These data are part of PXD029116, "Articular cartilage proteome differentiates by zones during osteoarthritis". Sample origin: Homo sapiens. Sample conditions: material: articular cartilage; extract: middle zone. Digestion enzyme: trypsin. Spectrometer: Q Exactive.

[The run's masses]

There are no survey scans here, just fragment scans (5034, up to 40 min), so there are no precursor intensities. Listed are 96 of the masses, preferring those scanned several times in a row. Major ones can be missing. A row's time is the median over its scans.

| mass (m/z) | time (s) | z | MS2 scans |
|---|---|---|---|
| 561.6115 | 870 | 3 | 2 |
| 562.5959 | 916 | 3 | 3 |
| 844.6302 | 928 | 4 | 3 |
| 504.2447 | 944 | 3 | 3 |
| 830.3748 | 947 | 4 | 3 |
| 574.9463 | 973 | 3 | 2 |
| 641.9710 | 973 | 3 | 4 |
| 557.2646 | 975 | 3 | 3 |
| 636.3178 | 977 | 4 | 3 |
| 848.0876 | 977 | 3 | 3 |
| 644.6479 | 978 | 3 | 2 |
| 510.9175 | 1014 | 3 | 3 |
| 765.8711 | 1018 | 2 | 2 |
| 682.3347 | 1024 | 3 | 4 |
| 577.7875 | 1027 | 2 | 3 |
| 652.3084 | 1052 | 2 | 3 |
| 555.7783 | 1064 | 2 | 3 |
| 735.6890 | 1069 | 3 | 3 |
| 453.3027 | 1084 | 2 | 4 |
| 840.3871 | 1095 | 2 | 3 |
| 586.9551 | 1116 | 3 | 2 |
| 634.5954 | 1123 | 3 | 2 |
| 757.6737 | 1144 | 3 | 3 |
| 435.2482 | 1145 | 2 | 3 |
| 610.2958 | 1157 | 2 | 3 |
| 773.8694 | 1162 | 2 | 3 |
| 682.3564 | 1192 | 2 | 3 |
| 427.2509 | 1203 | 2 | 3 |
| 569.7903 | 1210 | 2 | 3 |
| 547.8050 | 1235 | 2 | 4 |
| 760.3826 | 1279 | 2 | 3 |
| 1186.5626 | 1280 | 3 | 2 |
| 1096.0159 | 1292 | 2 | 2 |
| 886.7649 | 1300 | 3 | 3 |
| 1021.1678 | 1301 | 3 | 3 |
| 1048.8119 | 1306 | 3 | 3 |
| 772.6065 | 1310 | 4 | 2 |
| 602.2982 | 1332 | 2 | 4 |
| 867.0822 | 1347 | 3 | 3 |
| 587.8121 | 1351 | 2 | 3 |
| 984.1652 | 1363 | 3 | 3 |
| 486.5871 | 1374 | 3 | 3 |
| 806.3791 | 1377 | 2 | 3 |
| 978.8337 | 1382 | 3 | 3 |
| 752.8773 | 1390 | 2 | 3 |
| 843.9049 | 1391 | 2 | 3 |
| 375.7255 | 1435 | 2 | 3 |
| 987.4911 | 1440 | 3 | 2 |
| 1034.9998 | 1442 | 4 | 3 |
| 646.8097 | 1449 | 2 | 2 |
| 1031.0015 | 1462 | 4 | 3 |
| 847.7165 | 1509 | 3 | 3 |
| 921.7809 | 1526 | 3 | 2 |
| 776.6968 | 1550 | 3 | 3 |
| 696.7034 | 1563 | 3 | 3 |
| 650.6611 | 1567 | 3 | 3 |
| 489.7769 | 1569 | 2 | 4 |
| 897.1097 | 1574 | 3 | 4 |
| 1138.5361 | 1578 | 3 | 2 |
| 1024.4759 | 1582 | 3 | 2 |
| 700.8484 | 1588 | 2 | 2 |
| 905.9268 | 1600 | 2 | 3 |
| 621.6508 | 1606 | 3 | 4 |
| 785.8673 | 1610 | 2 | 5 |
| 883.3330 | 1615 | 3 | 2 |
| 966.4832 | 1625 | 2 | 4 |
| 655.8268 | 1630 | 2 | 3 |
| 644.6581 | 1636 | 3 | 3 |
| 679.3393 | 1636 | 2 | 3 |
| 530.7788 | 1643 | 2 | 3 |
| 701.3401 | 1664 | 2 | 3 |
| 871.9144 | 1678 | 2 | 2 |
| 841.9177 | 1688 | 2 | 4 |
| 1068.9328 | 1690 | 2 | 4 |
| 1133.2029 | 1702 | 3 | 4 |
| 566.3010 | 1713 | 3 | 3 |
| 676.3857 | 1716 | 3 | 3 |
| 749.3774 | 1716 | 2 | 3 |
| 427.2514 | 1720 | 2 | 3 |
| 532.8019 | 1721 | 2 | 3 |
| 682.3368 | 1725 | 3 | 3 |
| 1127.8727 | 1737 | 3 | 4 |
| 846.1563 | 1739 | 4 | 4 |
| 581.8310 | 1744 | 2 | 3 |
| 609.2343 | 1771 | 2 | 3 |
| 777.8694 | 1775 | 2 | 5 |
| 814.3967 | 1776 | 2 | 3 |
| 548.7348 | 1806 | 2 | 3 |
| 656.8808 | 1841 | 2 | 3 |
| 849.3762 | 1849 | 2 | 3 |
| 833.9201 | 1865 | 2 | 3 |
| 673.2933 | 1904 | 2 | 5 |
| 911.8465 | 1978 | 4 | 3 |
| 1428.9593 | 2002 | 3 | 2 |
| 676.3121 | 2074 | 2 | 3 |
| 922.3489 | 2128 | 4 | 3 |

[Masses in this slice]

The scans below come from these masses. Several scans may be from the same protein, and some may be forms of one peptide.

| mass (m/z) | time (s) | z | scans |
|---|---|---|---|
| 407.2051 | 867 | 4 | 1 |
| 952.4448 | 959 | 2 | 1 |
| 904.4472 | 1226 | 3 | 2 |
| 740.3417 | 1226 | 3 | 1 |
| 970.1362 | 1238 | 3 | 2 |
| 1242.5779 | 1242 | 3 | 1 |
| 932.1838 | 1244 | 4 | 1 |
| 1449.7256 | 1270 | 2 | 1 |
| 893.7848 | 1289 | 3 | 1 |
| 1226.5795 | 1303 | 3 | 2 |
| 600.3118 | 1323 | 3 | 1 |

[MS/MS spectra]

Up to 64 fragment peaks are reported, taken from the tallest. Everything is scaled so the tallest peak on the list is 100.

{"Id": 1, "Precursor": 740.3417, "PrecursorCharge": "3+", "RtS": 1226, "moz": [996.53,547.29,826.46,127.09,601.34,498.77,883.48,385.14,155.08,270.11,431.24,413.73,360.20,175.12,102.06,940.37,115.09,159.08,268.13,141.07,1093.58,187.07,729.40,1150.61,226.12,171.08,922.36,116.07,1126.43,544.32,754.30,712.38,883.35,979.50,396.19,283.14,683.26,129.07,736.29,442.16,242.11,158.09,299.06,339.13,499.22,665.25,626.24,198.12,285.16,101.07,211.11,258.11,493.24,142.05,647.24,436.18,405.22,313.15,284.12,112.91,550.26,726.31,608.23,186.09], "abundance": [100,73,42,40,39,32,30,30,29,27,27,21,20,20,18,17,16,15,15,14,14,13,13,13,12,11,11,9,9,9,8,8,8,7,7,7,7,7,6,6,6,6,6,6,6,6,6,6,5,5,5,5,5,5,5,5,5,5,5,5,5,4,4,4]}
Proposed peptide: GEPGDDGPSGAEGPP[+15.9949]GPQGLAGQR
Confidence: fairly confident, 90%
From: Collagen alpha-1(II) chain (COL2A1, P02458)
Identified fragments:
ion	m/z
y1	175.12
y3	360.20
y4	431.24
y5	544.32
y6	601.34
y7	729.40
y8	826.46
y8++	413.73
y9	883.48
y10	996.53
y10++	498.77
y11	1093.58
y11++	547.29
y12	1150.61
b2	187.07
b3	284.12
b11	940.37
b13	1126.43
y1-NH3	158.09
y7-NH3	712.38
y8-NH3++	405.22
y10-NH3	979.50
b11-H2O	922.36
a2	159.08
PG-CO internal	127.09
GA internal	129.07
PG internal	155.08
P[+15.9949]G internal	171.08
QG internal	186.09
PQ-CO internal	198.12
PP[+15.9949] internal	211.11
PQ internal	226.12
GPS internal	242.11
GAE internal	258.11
GPP[+15.9949] internal	268.13
PGD internal	270.11
GPQ internal	283.14
PSGA internal	313.15
PGDD internal	385.14
P[+15.9949]GPQ internal	396.19
PGDDG internal	442.16
PP[+15.9949]GPQ internal	493.24
PSGAEG internal	499.22
PP[+15.9949]GPQG internal	550.26
immonium Q	101.07
immonium E	102.06

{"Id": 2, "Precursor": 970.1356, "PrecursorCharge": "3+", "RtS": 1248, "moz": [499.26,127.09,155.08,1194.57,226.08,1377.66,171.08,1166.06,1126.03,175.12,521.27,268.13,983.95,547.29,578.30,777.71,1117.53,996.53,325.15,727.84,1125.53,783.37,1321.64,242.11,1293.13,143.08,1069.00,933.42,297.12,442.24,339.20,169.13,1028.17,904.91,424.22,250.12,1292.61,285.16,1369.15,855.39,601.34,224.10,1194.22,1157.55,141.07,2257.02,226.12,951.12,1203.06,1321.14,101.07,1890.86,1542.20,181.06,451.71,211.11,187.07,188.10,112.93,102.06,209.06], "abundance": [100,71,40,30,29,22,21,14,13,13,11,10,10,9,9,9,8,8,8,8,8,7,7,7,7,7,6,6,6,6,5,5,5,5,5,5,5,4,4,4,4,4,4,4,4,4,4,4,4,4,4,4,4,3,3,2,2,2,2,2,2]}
Proposed peptide: GPP[+15.9949]GPVGPPGLTGPAGEP[+15.9949]GREGSP[+15.9949]GADGPP[+15.9949]GR
Confidence: doubtful, 35%
From: Collagen alpha-1(II) chain (COL2A1, P02458), if the peptide is right
Identified fragments:
ion	m/z
y1	175.12
y4	442.24
y5	499.26
y9	855.39
y15++	727.84
y19++	904.91
y20++	933.42
y21++	983.95
y23++	1069.00
y24++	1117.53
y25++	1166.06
y26++	1194.57
y29++	1321.14
y30++	1377.66
y31+++	951.12
b2	155.08
b3	268.13
b4	325.15
b6	521.27
b7	578.30
y25-NH3++	1157.55
y30-NH3++	1369.15
b3-H2O	250.12
a2	127.09
P[+15.9949]G-CO internal	143.08
P[+15.9949]G internal	171.08
GE internal	187.07
PP[+15.9949] internal	211.11
GPA internal	226.12
P[+15.9949]GA internal	242.11
P[+15.9949]GPVG internal	424.22
immonium E	102.06
y29++ M+1	1321.64

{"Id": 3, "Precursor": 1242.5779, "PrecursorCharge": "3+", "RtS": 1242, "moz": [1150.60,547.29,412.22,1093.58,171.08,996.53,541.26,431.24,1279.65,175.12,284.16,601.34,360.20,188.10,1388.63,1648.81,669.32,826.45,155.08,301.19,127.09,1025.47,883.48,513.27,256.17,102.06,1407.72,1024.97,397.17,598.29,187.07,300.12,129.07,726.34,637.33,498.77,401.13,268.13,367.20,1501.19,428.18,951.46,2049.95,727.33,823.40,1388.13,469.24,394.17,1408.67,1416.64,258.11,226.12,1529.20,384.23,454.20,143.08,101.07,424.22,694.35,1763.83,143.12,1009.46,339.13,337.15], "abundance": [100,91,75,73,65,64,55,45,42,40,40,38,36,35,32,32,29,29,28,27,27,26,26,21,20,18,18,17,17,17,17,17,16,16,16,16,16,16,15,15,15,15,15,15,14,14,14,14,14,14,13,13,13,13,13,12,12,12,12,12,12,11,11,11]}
Compared with scan 1, the neutral mass is about 1506.71 Da heavier. Shared peaks include scan 1's y6, y8, y9, y10, y10++, y11, y11++ and y12.
Proposed peptide: AGEP[+15.9949]GLQGPAGP[+15.9949]P[+15.9949]GEKGEP[+15.9949]GDDGPSGAEGPP[+15.9949]GPQGLAGQR
Confidence: leaning, 65%
From: Collagen alpha-1(II) chain (COL2A1, P02458), if the peptide is right
Identified fragments:
ion	m/z
y1	175.12
y3	360.20
y4	431.24
y6	601.34
y8	826.45
y9	883.48
y10	996.53
y10++	498.77
y11	1093.58
y11++	547.29
y12	1150.60
y13	1279.65
y18	1648.81
y19	1763.83
y22++	1024.97
y29++	1388.13
y30++	1416.64
y33++	1529.20
b2	129.07
b3	258.11
b5	428.18
b6	541.26
b7	669.32
b8	726.34
b9	823.40
b11	951.46
a2	101.07
a6	513.27
GP-CO internal	127.09
P[+15.9949]G-CO internal	143.08
GP internal	155.08
P[+15.9949]G internal	171.08
GE internal	187.07
PQ internal	226.12
GPP[+15.9949] internal	268.13
P[+15.9949]GL internal	284.16
GEP[+15.9949] internal	300.12
EGPP[+15.9949] internal	397.17
P[+15.9949]GDD internal	401.13
P[+15.9949]GLQ internal	412.22
P[+15.9949]GLQG internal	469.24
P[+15.9949]P[+15.9949]GEKG internal	598.29
immonium E	102.06
y22++ M+1	1025.47
y29++ M+1	1388.63

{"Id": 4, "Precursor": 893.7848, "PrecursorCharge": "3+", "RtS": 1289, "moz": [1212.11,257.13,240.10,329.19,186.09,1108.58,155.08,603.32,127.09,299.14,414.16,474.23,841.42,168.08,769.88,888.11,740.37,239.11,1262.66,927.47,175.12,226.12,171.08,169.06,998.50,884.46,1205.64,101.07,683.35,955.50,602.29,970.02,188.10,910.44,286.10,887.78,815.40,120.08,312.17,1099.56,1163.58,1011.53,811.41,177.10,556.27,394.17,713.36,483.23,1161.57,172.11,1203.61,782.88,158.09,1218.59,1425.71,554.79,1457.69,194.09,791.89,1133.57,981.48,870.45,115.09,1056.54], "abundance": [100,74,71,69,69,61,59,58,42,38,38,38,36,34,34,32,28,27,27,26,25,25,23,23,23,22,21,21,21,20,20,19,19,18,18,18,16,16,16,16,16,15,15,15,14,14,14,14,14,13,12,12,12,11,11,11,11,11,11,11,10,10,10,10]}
Proposed peptide: QGAPGASGDRGPP[+15.9949]GPVGPPGLTGPAGEPGR
Confidence: doubtful, 35%
From: Collagen alpha-1(II) chain (COL2A1, P02458), if the peptide is right
Identified fragments:
ion	m/z
y1	175.12
y3	329.19
y7	683.35
y8	740.37
y9	841.42
y11	1011.53
y12	1108.58
y12++	554.79
y13	1205.64
y13++	603.32
y14	1262.66
y21++	970.02
y24++	1099.56
y26++	1163.58
y27++	1212.11
b2	186.09
b3	257.13
y3-NH3	312.17
y27-NH3++	1203.61
b2-H2O	168.08
b2-NH3	169.06
b3-H2O	239.11
b3-NH3	240.10
b5-NH3	394.17
b17-NH3	1457.69
a1	101.07
a2	158.09
precursor-H2O+++	887.78
precursor-NH3+++	888.11
PG-CO internal	127.09
PG internal	155.08
P[+15.9949]G internal	171.08
GAP internal	226.12

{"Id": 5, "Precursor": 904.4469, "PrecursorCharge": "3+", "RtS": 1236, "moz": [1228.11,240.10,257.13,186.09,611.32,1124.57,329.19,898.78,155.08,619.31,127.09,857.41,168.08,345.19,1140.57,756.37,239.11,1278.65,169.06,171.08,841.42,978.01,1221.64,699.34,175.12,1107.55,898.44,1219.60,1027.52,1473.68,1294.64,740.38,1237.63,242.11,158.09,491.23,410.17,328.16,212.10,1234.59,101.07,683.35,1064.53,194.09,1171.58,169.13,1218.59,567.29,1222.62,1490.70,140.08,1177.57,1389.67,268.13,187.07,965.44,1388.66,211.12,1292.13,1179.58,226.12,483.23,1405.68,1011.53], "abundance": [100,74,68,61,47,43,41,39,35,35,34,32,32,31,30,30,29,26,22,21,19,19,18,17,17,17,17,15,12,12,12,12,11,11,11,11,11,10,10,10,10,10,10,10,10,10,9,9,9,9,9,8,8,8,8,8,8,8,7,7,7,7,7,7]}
Proposed peptide: QGAP[+15.9949]GASGDRGPP[+15.9949]GPVGPPGLTGPAGEP[+15.9949]GR
Confidence: leaning, 65%
From: Collagen alpha-1(II) chain (COL2A1, P02458), if the peptide is right
Identified fragments:
ion	m/z
y1	175.12
y3	345.19
y7	699.34
y8	756.37
y9	857.41
y11	1027.52
y12	1124.57
y13	1221.64
y13++	611.32
y14	1278.65
y21++	978.01
y24++	1107.55
y26++	1171.58
y27++	1228.11
y29++	1292.13
b2	186.09
b3	257.13
b17	1490.70
y3-NH3	328.16
y27-NH3++	1219.60
b2-H2O	168.08
b2-NH3	169.06
b3-H2O	239.11
b3-NH3	240.10
b5-NH3	410.17
b17-NH3	1473.68
a1	101.07
a2	158.09
precursor-H2O+++	898.44
precursor-NH3+++	898.78
GP-CO internal	127.09
GP internal	155.08
P[+15.9949]G internal	171.08
GE internal	187.07
GPA internal	226.12
GAP[+15.9949] internal	242.11
GPP[+15.9949] internal	268.13

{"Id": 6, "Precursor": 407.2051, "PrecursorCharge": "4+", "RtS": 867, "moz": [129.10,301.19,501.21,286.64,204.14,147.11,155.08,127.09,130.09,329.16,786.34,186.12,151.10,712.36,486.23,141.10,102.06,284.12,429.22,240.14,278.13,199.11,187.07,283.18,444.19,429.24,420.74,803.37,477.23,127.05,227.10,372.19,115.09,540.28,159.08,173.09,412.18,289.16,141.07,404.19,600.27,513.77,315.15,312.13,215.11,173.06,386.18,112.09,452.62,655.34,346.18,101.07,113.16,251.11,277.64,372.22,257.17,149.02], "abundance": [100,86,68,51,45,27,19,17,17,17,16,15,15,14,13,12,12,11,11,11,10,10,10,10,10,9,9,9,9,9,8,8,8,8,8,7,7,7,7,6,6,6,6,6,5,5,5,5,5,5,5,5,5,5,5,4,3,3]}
Proposed peptide: GDRGDVGEKGPEGAPGK
Confidence: confident, 99%
From: Collagen alpha-1(II) chain (COL2A1, P02458)
Identified fragments:
ion	m/z
y1	147.11
y2	204.14
y3	301.19
y3++	151.10
y4	372.22
y5	429.24
y7	655.34
y8	712.36
y9++	420.74
y11++	513.77
b2	173.06
b3	329.16
b4	386.18
b5	501.21
b5++	251.11
b6	600.27
b8	786.34
b10++	486.23
y1-H2O	129.10
y1-NH3	130.09
y2-H2O	186.12
y3-H2O	283.18
y6-H2O	540.28
b3-NH3	312.13
b10-H2O++	477.23
GP-CO internal	127.09
GP internal	155.08
GE-CO internal	159.08
GE internal	187.07
PE-CO internal	199.11
PE internal	227.10
GPE internal	284.12
GEKG internal	372.19
DRGD internal	444.19
immonium E	102.06
immonium R-NH3	112.09

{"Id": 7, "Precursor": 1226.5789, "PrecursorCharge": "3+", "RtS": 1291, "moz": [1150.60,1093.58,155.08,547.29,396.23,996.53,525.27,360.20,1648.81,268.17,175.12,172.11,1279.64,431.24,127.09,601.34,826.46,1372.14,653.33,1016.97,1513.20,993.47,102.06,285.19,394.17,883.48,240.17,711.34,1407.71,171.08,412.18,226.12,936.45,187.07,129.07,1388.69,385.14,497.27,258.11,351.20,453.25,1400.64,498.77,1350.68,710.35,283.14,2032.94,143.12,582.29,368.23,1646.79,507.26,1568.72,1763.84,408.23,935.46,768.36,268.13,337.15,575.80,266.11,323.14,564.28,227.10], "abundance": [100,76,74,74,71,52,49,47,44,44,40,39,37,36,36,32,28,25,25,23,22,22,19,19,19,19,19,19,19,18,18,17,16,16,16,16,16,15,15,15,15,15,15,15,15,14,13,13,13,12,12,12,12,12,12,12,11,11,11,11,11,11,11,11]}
Compared with scan 1, this peptide measures about 1458.71 Da heavier. Shared peaks include that scan's y6, y8, y9, y10, y10++, y11, y11++ and y12.
Proposed peptide: AGEPGLQGPAGPP[+15.9949]GEKGEPGDDGPSGAEGPP[+15.9949]GPQGLAGQR
Confidence: tentative, 60%
From: Collagen alpha-1(II) chain (COL2A1, P02458), if the peptide is right
Identified fragments:
ion	m/z
y1	175.12
y3	360.20
y4	431.24
y6	601.34
y8	826.46
y9	883.48
y10	996.53
y10++	498.77
y11	1093.58
y11++	547.29
y12	1150.60
y12++	575.80
y13	1279.64
y14	1350.68
y15	1407.71
y18	1648.81
y19	1763.84
y22	2032.94
y22++	1016.97
y29++	1372.14
y30++	1400.64
y33++	1513.20
b2	129.07
b3	258.11
b5	412.18
b6	525.27
b7	653.33
b8	710.35
b11	935.46
y34-NH3++	1568.72
b4-H2O	337.15
b5-H2O	394.17
b6-H2O	507.26
a6	497.27
PG-CO internal	127.09
PG internal	155.08
P[+15.9949]G internal	171.08
GE internal	187.07
PQ internal	226.12
EP internal	227.10
GPP[+15.9949] internal	268.13
PGL internal	268.17
QGP internal	283.14
PGDD internal	385.14
PGLQ internal	396.23
PGLQG internal	453.25
PP[+15.9949]GEKG internal	582.29
immonium E	102.06

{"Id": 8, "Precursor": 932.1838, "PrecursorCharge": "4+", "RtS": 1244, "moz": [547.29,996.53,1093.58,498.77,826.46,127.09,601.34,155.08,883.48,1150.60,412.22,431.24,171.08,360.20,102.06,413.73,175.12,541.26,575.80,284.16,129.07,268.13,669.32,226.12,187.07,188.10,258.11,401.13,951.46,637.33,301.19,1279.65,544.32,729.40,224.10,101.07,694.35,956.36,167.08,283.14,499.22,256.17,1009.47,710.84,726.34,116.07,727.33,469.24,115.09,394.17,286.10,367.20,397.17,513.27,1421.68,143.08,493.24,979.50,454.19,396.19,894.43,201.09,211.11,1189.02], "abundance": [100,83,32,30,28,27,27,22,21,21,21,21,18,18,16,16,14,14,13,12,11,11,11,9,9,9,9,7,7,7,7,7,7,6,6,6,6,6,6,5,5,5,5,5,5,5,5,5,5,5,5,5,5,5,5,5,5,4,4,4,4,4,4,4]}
Proposed peptide: AGEP[+15.9949]GLQGPAGP[+15.9949]P[+15.9949]GEKGEP[+15.9949]GDDGPSGAEGPP[+15.9949]GPQGLAGQR
Confidence: doubtful, 15%
Could also be: AGEP[+15.9949]GLQGPAGPP[+15.9949]GEKGEP[+15.9949]GDDGP[+15.9949]SGAEGPP[+15.9949]GPQGLAGQR (doubtful, 15%)
From: Collagen alpha-1(II) chain (COL2A1, P02458), if the peptide is right
Identified fragments (first sequence):
ion	m/z
y1	175.12
y3	360.20
y4	431.24
y5	544.32
y6	601.34
y7	729.40
y8	826.46
y8++	413.73
y9	883.48
y10	996.53
y10++	498.77
y11	1093.58
y11++	547.29
y12	1150.60
y12++	575.80
y13	1279.65
b2	129.07
b3	258.11
b6	541.26
b7	669.32
b8	726.34
b10	894.43
b11	951.46
y10-NH3	979.50
a2	101.07
a6	513.27
GP-CO internal	127.09
P[+15.9949]G-CO internal	143.08
GP internal	155.08
P[+15.9949]G internal	171.08
GE internal	187.07
AE internal	201.09
PP[+15.9949] internal	211.11
PQ internal	226.12
GPP[+15.9949] internal	268.13
QGP internal	283.14
P[+15.9949]GL internal	284.16
P[+15.9949]GD internal	286.10
P[+15.9949]GPQ internal	396.19
EGPP[+15.9949] internal	397.17
P[+15.9949]GDD internal	401.13
P[+15.9949]GLQ internal	412.22
P[+15.9949]GLQG internal	469.24
PP[+15.9949]GPQ internal	493.24
PSGAEG internal	499.22
immonium E	102.06

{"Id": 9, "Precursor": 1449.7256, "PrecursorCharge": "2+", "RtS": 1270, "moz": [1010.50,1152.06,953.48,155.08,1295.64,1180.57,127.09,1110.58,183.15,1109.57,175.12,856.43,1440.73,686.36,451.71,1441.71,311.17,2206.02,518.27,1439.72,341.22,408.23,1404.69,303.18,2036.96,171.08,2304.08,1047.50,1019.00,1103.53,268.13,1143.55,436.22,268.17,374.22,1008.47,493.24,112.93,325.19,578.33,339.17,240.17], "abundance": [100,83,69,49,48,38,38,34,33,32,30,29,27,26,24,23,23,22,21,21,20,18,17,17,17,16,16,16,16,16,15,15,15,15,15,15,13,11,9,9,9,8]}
Proposed peptide: none found

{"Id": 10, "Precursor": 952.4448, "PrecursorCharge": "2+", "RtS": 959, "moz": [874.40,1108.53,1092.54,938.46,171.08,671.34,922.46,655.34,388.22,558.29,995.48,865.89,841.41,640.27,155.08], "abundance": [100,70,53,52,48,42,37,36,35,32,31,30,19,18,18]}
Proposed peptide: VGPP[+15.9949]GSNGNP[+15.9949]GPP[+15.9949]GP[+15.9949]P[+15.9949]GPSGK
Confidence: doubtful, 30%
From: Collagen alpha-1(II) chain (COL2A1, P02458), if the peptide is right
Identified fragments:
ion	m/z
y4	388.22
y6	558.29
y7	671.34
y9	841.41
y10	938.46
y11	995.48
y12	1108.53
y19++	874.40
y19-NH3++	865.89
GP internal	155.08
P[+15.9949]G internal	171.08

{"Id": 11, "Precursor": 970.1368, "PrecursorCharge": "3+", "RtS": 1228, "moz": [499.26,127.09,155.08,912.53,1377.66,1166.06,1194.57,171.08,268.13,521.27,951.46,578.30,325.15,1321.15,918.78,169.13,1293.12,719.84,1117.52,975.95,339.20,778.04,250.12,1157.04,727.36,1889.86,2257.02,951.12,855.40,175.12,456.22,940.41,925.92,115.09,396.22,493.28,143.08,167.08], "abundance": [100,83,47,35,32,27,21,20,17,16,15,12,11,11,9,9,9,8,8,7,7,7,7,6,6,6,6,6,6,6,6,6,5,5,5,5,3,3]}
Proposed peptide: GPP[+15.9949]GPVGPP[+15.9949]GLTGPAGEPGREGSP[+15.9949]GADGPP[+15.9949]GR
Confidence: doubtful, 35%
From: Collagen alpha-1(II) chain (COL2A1, P02458), if the peptide is right
Identified fragments:
ion	m/z
y1	175.12
y5	499.26
y9	855.40
y15++	719.84
y21++	975.95
y24++	1117.52
y25++	1166.06
y26++	1194.57
y29++	1321.15
y30++	1377.66
y30+++	918.78
y31+++	951.12
b2	155.08
b3	268.13
b4	325.15
b6	521.27
b7	578.30
y25-H2O++	1157.04
b3-H2O	250.12
a2	127.09
a6	493.28
P[+15.9949]G-CO internal	143.08
P[+15.9949]G internal	171.08
y31+++ M+1	951.46

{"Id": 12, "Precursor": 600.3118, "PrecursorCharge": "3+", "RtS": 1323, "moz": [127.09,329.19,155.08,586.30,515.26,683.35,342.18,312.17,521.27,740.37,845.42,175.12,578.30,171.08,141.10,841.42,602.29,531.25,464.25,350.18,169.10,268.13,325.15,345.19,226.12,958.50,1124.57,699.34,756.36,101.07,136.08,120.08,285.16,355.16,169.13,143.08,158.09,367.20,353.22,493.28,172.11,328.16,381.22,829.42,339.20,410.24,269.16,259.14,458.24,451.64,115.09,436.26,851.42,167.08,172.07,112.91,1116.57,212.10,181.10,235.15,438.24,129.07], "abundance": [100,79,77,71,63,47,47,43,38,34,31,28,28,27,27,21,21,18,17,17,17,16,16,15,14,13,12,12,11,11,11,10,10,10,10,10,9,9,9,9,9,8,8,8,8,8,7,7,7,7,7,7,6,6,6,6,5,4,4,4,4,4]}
Proposed peptide: GPP[+15.9949]GPVGPP[+15.9949]GLTGPAGEPGR
Confidence: leaning, 65%
Could also be: GP[+15.9949]PGPVGPP[+15.9949]GLTGPAGEPGR (doubtful, 5%)
From: Collagen alpha-1(II) chain (COL2A1, P02458), if the peptide is right
Identified fragments (first sequence):
ion	m/z
y1	175.12
y3	329.19
y4	458.24
y5	515.26
y6	586.30
y7	683.35
y7++	342.18
y8	740.37
y9	841.42
y12	1124.57
b2	155.08
b3	268.13
b4	325.15
b6	521.27
b7	578.30
b10	845.42
b11	958.50
b13	1116.57
y1-NH3	158.09
y3-NH3	312.17
a2	127.09
a6	493.28
AG-CO internal	101.07
AG internal	129.07
PA-CO internal	141.10
P[+15.9949]G-CO internal	143.08
PA internal	169.10
P[+15.9949]G internal	171.08
GPA internal	226.12
PAGE internal	355.16
P[+15.9949]GPV internal	367.20
PP[+15.9949]GL internal	381.22
PP[+15.9949]GPV internal	464.25

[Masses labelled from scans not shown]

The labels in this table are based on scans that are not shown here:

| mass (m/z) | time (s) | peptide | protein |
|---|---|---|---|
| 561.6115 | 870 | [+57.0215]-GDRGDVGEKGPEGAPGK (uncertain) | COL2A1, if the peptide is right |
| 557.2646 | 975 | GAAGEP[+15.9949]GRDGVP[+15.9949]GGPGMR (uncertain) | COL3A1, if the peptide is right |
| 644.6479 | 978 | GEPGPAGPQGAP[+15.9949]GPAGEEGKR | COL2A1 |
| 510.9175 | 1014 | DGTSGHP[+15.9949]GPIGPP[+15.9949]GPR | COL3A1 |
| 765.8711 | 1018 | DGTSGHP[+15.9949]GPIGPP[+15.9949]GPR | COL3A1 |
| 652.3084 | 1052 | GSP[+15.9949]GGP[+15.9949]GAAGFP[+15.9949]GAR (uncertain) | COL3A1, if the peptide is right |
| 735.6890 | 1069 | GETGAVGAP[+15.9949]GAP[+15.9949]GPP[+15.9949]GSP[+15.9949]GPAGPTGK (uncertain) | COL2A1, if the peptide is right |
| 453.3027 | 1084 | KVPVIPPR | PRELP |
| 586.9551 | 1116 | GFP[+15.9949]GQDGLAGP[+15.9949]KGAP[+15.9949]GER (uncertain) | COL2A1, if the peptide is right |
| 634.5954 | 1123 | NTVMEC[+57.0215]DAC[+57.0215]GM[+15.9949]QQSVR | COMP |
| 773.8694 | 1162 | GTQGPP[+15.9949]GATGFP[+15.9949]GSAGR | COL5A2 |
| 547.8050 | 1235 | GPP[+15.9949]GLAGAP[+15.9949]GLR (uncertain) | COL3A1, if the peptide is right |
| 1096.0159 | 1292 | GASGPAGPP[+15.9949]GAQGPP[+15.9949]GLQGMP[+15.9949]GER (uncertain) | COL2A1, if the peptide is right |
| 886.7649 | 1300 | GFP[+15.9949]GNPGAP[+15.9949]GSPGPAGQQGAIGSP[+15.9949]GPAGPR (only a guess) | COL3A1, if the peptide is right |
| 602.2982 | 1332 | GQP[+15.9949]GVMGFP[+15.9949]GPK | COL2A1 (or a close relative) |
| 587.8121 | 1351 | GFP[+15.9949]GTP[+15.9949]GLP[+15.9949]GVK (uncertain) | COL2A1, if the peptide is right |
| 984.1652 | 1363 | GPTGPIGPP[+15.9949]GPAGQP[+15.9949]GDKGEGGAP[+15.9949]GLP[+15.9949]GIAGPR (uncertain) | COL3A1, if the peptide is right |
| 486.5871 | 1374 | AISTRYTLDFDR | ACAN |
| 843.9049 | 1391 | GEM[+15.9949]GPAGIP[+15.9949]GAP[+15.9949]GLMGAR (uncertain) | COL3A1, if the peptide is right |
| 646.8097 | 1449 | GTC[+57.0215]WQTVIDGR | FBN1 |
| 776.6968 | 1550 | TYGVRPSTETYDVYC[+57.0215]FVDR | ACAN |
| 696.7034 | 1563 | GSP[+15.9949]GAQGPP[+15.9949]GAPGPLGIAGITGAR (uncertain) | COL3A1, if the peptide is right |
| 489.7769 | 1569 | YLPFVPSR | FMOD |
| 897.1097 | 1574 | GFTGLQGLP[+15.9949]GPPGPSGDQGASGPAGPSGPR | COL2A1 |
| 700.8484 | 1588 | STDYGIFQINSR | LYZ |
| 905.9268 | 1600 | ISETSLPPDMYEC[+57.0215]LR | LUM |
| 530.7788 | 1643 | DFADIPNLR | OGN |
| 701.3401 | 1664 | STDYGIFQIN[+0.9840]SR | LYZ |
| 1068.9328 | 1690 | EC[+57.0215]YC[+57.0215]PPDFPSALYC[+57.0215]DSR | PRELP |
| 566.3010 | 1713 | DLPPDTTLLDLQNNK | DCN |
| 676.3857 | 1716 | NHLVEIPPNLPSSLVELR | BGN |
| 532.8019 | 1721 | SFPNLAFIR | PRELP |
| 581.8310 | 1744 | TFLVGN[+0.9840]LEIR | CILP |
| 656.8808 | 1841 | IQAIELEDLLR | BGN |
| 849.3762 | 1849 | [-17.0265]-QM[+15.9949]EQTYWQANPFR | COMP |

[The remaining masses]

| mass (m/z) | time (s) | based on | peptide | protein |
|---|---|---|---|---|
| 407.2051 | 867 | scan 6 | GDRGDVGEKGPEGAPGK | COL2A1 |
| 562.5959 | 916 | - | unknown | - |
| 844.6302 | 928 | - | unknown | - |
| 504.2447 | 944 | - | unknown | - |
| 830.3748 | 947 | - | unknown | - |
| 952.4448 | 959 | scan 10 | VGPP[+15.9949]GSNGNP[+15.9949]GPP[+15.9949]GP[+15.9949]P[+15.9949]GPSGK (only a guess) | COL2A1, if the peptide is right |
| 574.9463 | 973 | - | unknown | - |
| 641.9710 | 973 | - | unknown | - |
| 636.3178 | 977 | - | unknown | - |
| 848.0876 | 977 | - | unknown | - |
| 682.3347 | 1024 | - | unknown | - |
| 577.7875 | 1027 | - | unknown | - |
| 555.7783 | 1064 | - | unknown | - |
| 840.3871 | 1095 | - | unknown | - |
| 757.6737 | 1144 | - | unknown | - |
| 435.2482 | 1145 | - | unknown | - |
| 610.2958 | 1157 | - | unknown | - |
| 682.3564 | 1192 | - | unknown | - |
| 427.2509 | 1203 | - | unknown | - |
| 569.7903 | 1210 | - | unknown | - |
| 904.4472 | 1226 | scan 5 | QGAP[+15.9949]GASGDRGPP[+15.9949]GPVGPPGLTGPAGEP[+15.9949]GR (uncertain) | COL2A1, if the peptide is right |
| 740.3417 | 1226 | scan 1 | GEPGDDGPSGAEGPP[+15.9949]GPQGLAGQR | COL2A1 |
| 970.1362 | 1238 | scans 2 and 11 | GPP[+15.9949]GPVGPPGLTGPAGEP[+15.9949]GREGSP[+15.9949]GADGPP[+15.9949]GR (only a guess) | COL2A1, if the peptide is right |
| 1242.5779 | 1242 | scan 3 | AGEP[+15.9949]GLQGPAGP[+15.9949]P[+15.9949]GEKGEP[+15.9949]GDDGPSGAEGPP[+15.9949]GPQGLAGQR (uncertain) | COL2A1, if the peptide is right |
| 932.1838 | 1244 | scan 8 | AGEP[+15.9949]GLQGPAGP[+15.9949]P[+15.9949]GEKGEP[+15.9949]GDDGPSGAEGPP[+15.9949]GPQGLAGQR (only a guess) | COL2A1, if the peptide is right |
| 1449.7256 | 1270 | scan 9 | unknown | - |
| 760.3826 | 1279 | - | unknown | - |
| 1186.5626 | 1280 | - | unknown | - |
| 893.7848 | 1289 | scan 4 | QGAPGASGDRGPP[+15.9949]GPVGPPGLTGPAGEPGR (only a guess) | COL2A1, if the peptide is right |
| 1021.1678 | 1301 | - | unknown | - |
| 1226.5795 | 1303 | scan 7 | AGEPGLQGPAGPP[+15.9949]GEKGEPGDDGPSGAEGPP[+15.9949]GPQGLAGQR (uncertain) | COL2A1, if the peptide is right |
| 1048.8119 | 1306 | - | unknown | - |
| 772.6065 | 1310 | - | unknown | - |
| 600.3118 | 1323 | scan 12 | GPP[+15.9949]GPVGPP[+15.9949]GLTGPAGEPGR (uncertain) | COL2A1, if the peptide is right |
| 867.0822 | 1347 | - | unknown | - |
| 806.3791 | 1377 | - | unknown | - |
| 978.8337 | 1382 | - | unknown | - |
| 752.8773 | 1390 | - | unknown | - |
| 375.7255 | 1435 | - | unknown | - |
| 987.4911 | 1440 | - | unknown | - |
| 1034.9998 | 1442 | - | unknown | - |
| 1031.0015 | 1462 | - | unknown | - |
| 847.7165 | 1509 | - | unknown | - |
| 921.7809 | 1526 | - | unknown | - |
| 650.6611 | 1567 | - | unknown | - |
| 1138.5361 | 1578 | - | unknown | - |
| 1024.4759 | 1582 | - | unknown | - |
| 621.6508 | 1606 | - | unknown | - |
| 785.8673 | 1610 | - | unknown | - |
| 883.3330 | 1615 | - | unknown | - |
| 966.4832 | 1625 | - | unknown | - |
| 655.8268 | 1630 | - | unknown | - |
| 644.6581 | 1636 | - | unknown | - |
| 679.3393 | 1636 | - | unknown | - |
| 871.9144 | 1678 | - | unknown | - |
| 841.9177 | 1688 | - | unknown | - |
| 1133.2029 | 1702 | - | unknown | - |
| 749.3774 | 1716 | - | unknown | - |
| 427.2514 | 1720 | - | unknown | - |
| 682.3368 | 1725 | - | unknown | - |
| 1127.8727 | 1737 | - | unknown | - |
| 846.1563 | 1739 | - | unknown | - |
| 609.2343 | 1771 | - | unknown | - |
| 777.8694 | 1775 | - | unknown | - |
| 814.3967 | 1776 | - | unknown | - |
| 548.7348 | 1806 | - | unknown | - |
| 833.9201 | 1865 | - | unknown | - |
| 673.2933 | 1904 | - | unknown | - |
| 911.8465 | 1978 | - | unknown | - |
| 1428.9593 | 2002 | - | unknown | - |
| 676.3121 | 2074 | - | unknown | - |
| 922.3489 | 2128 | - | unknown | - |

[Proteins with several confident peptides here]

- Scans 1 and 6: 2 peptides of Collagen alpha-1(II) chain (COL2A1, P02458). These scans cover residues 765-781 and 957-980 of its 1487 residues. Scans 2, 3, 4, 5, 7, 8, 10, 11 and 12 may belong here too.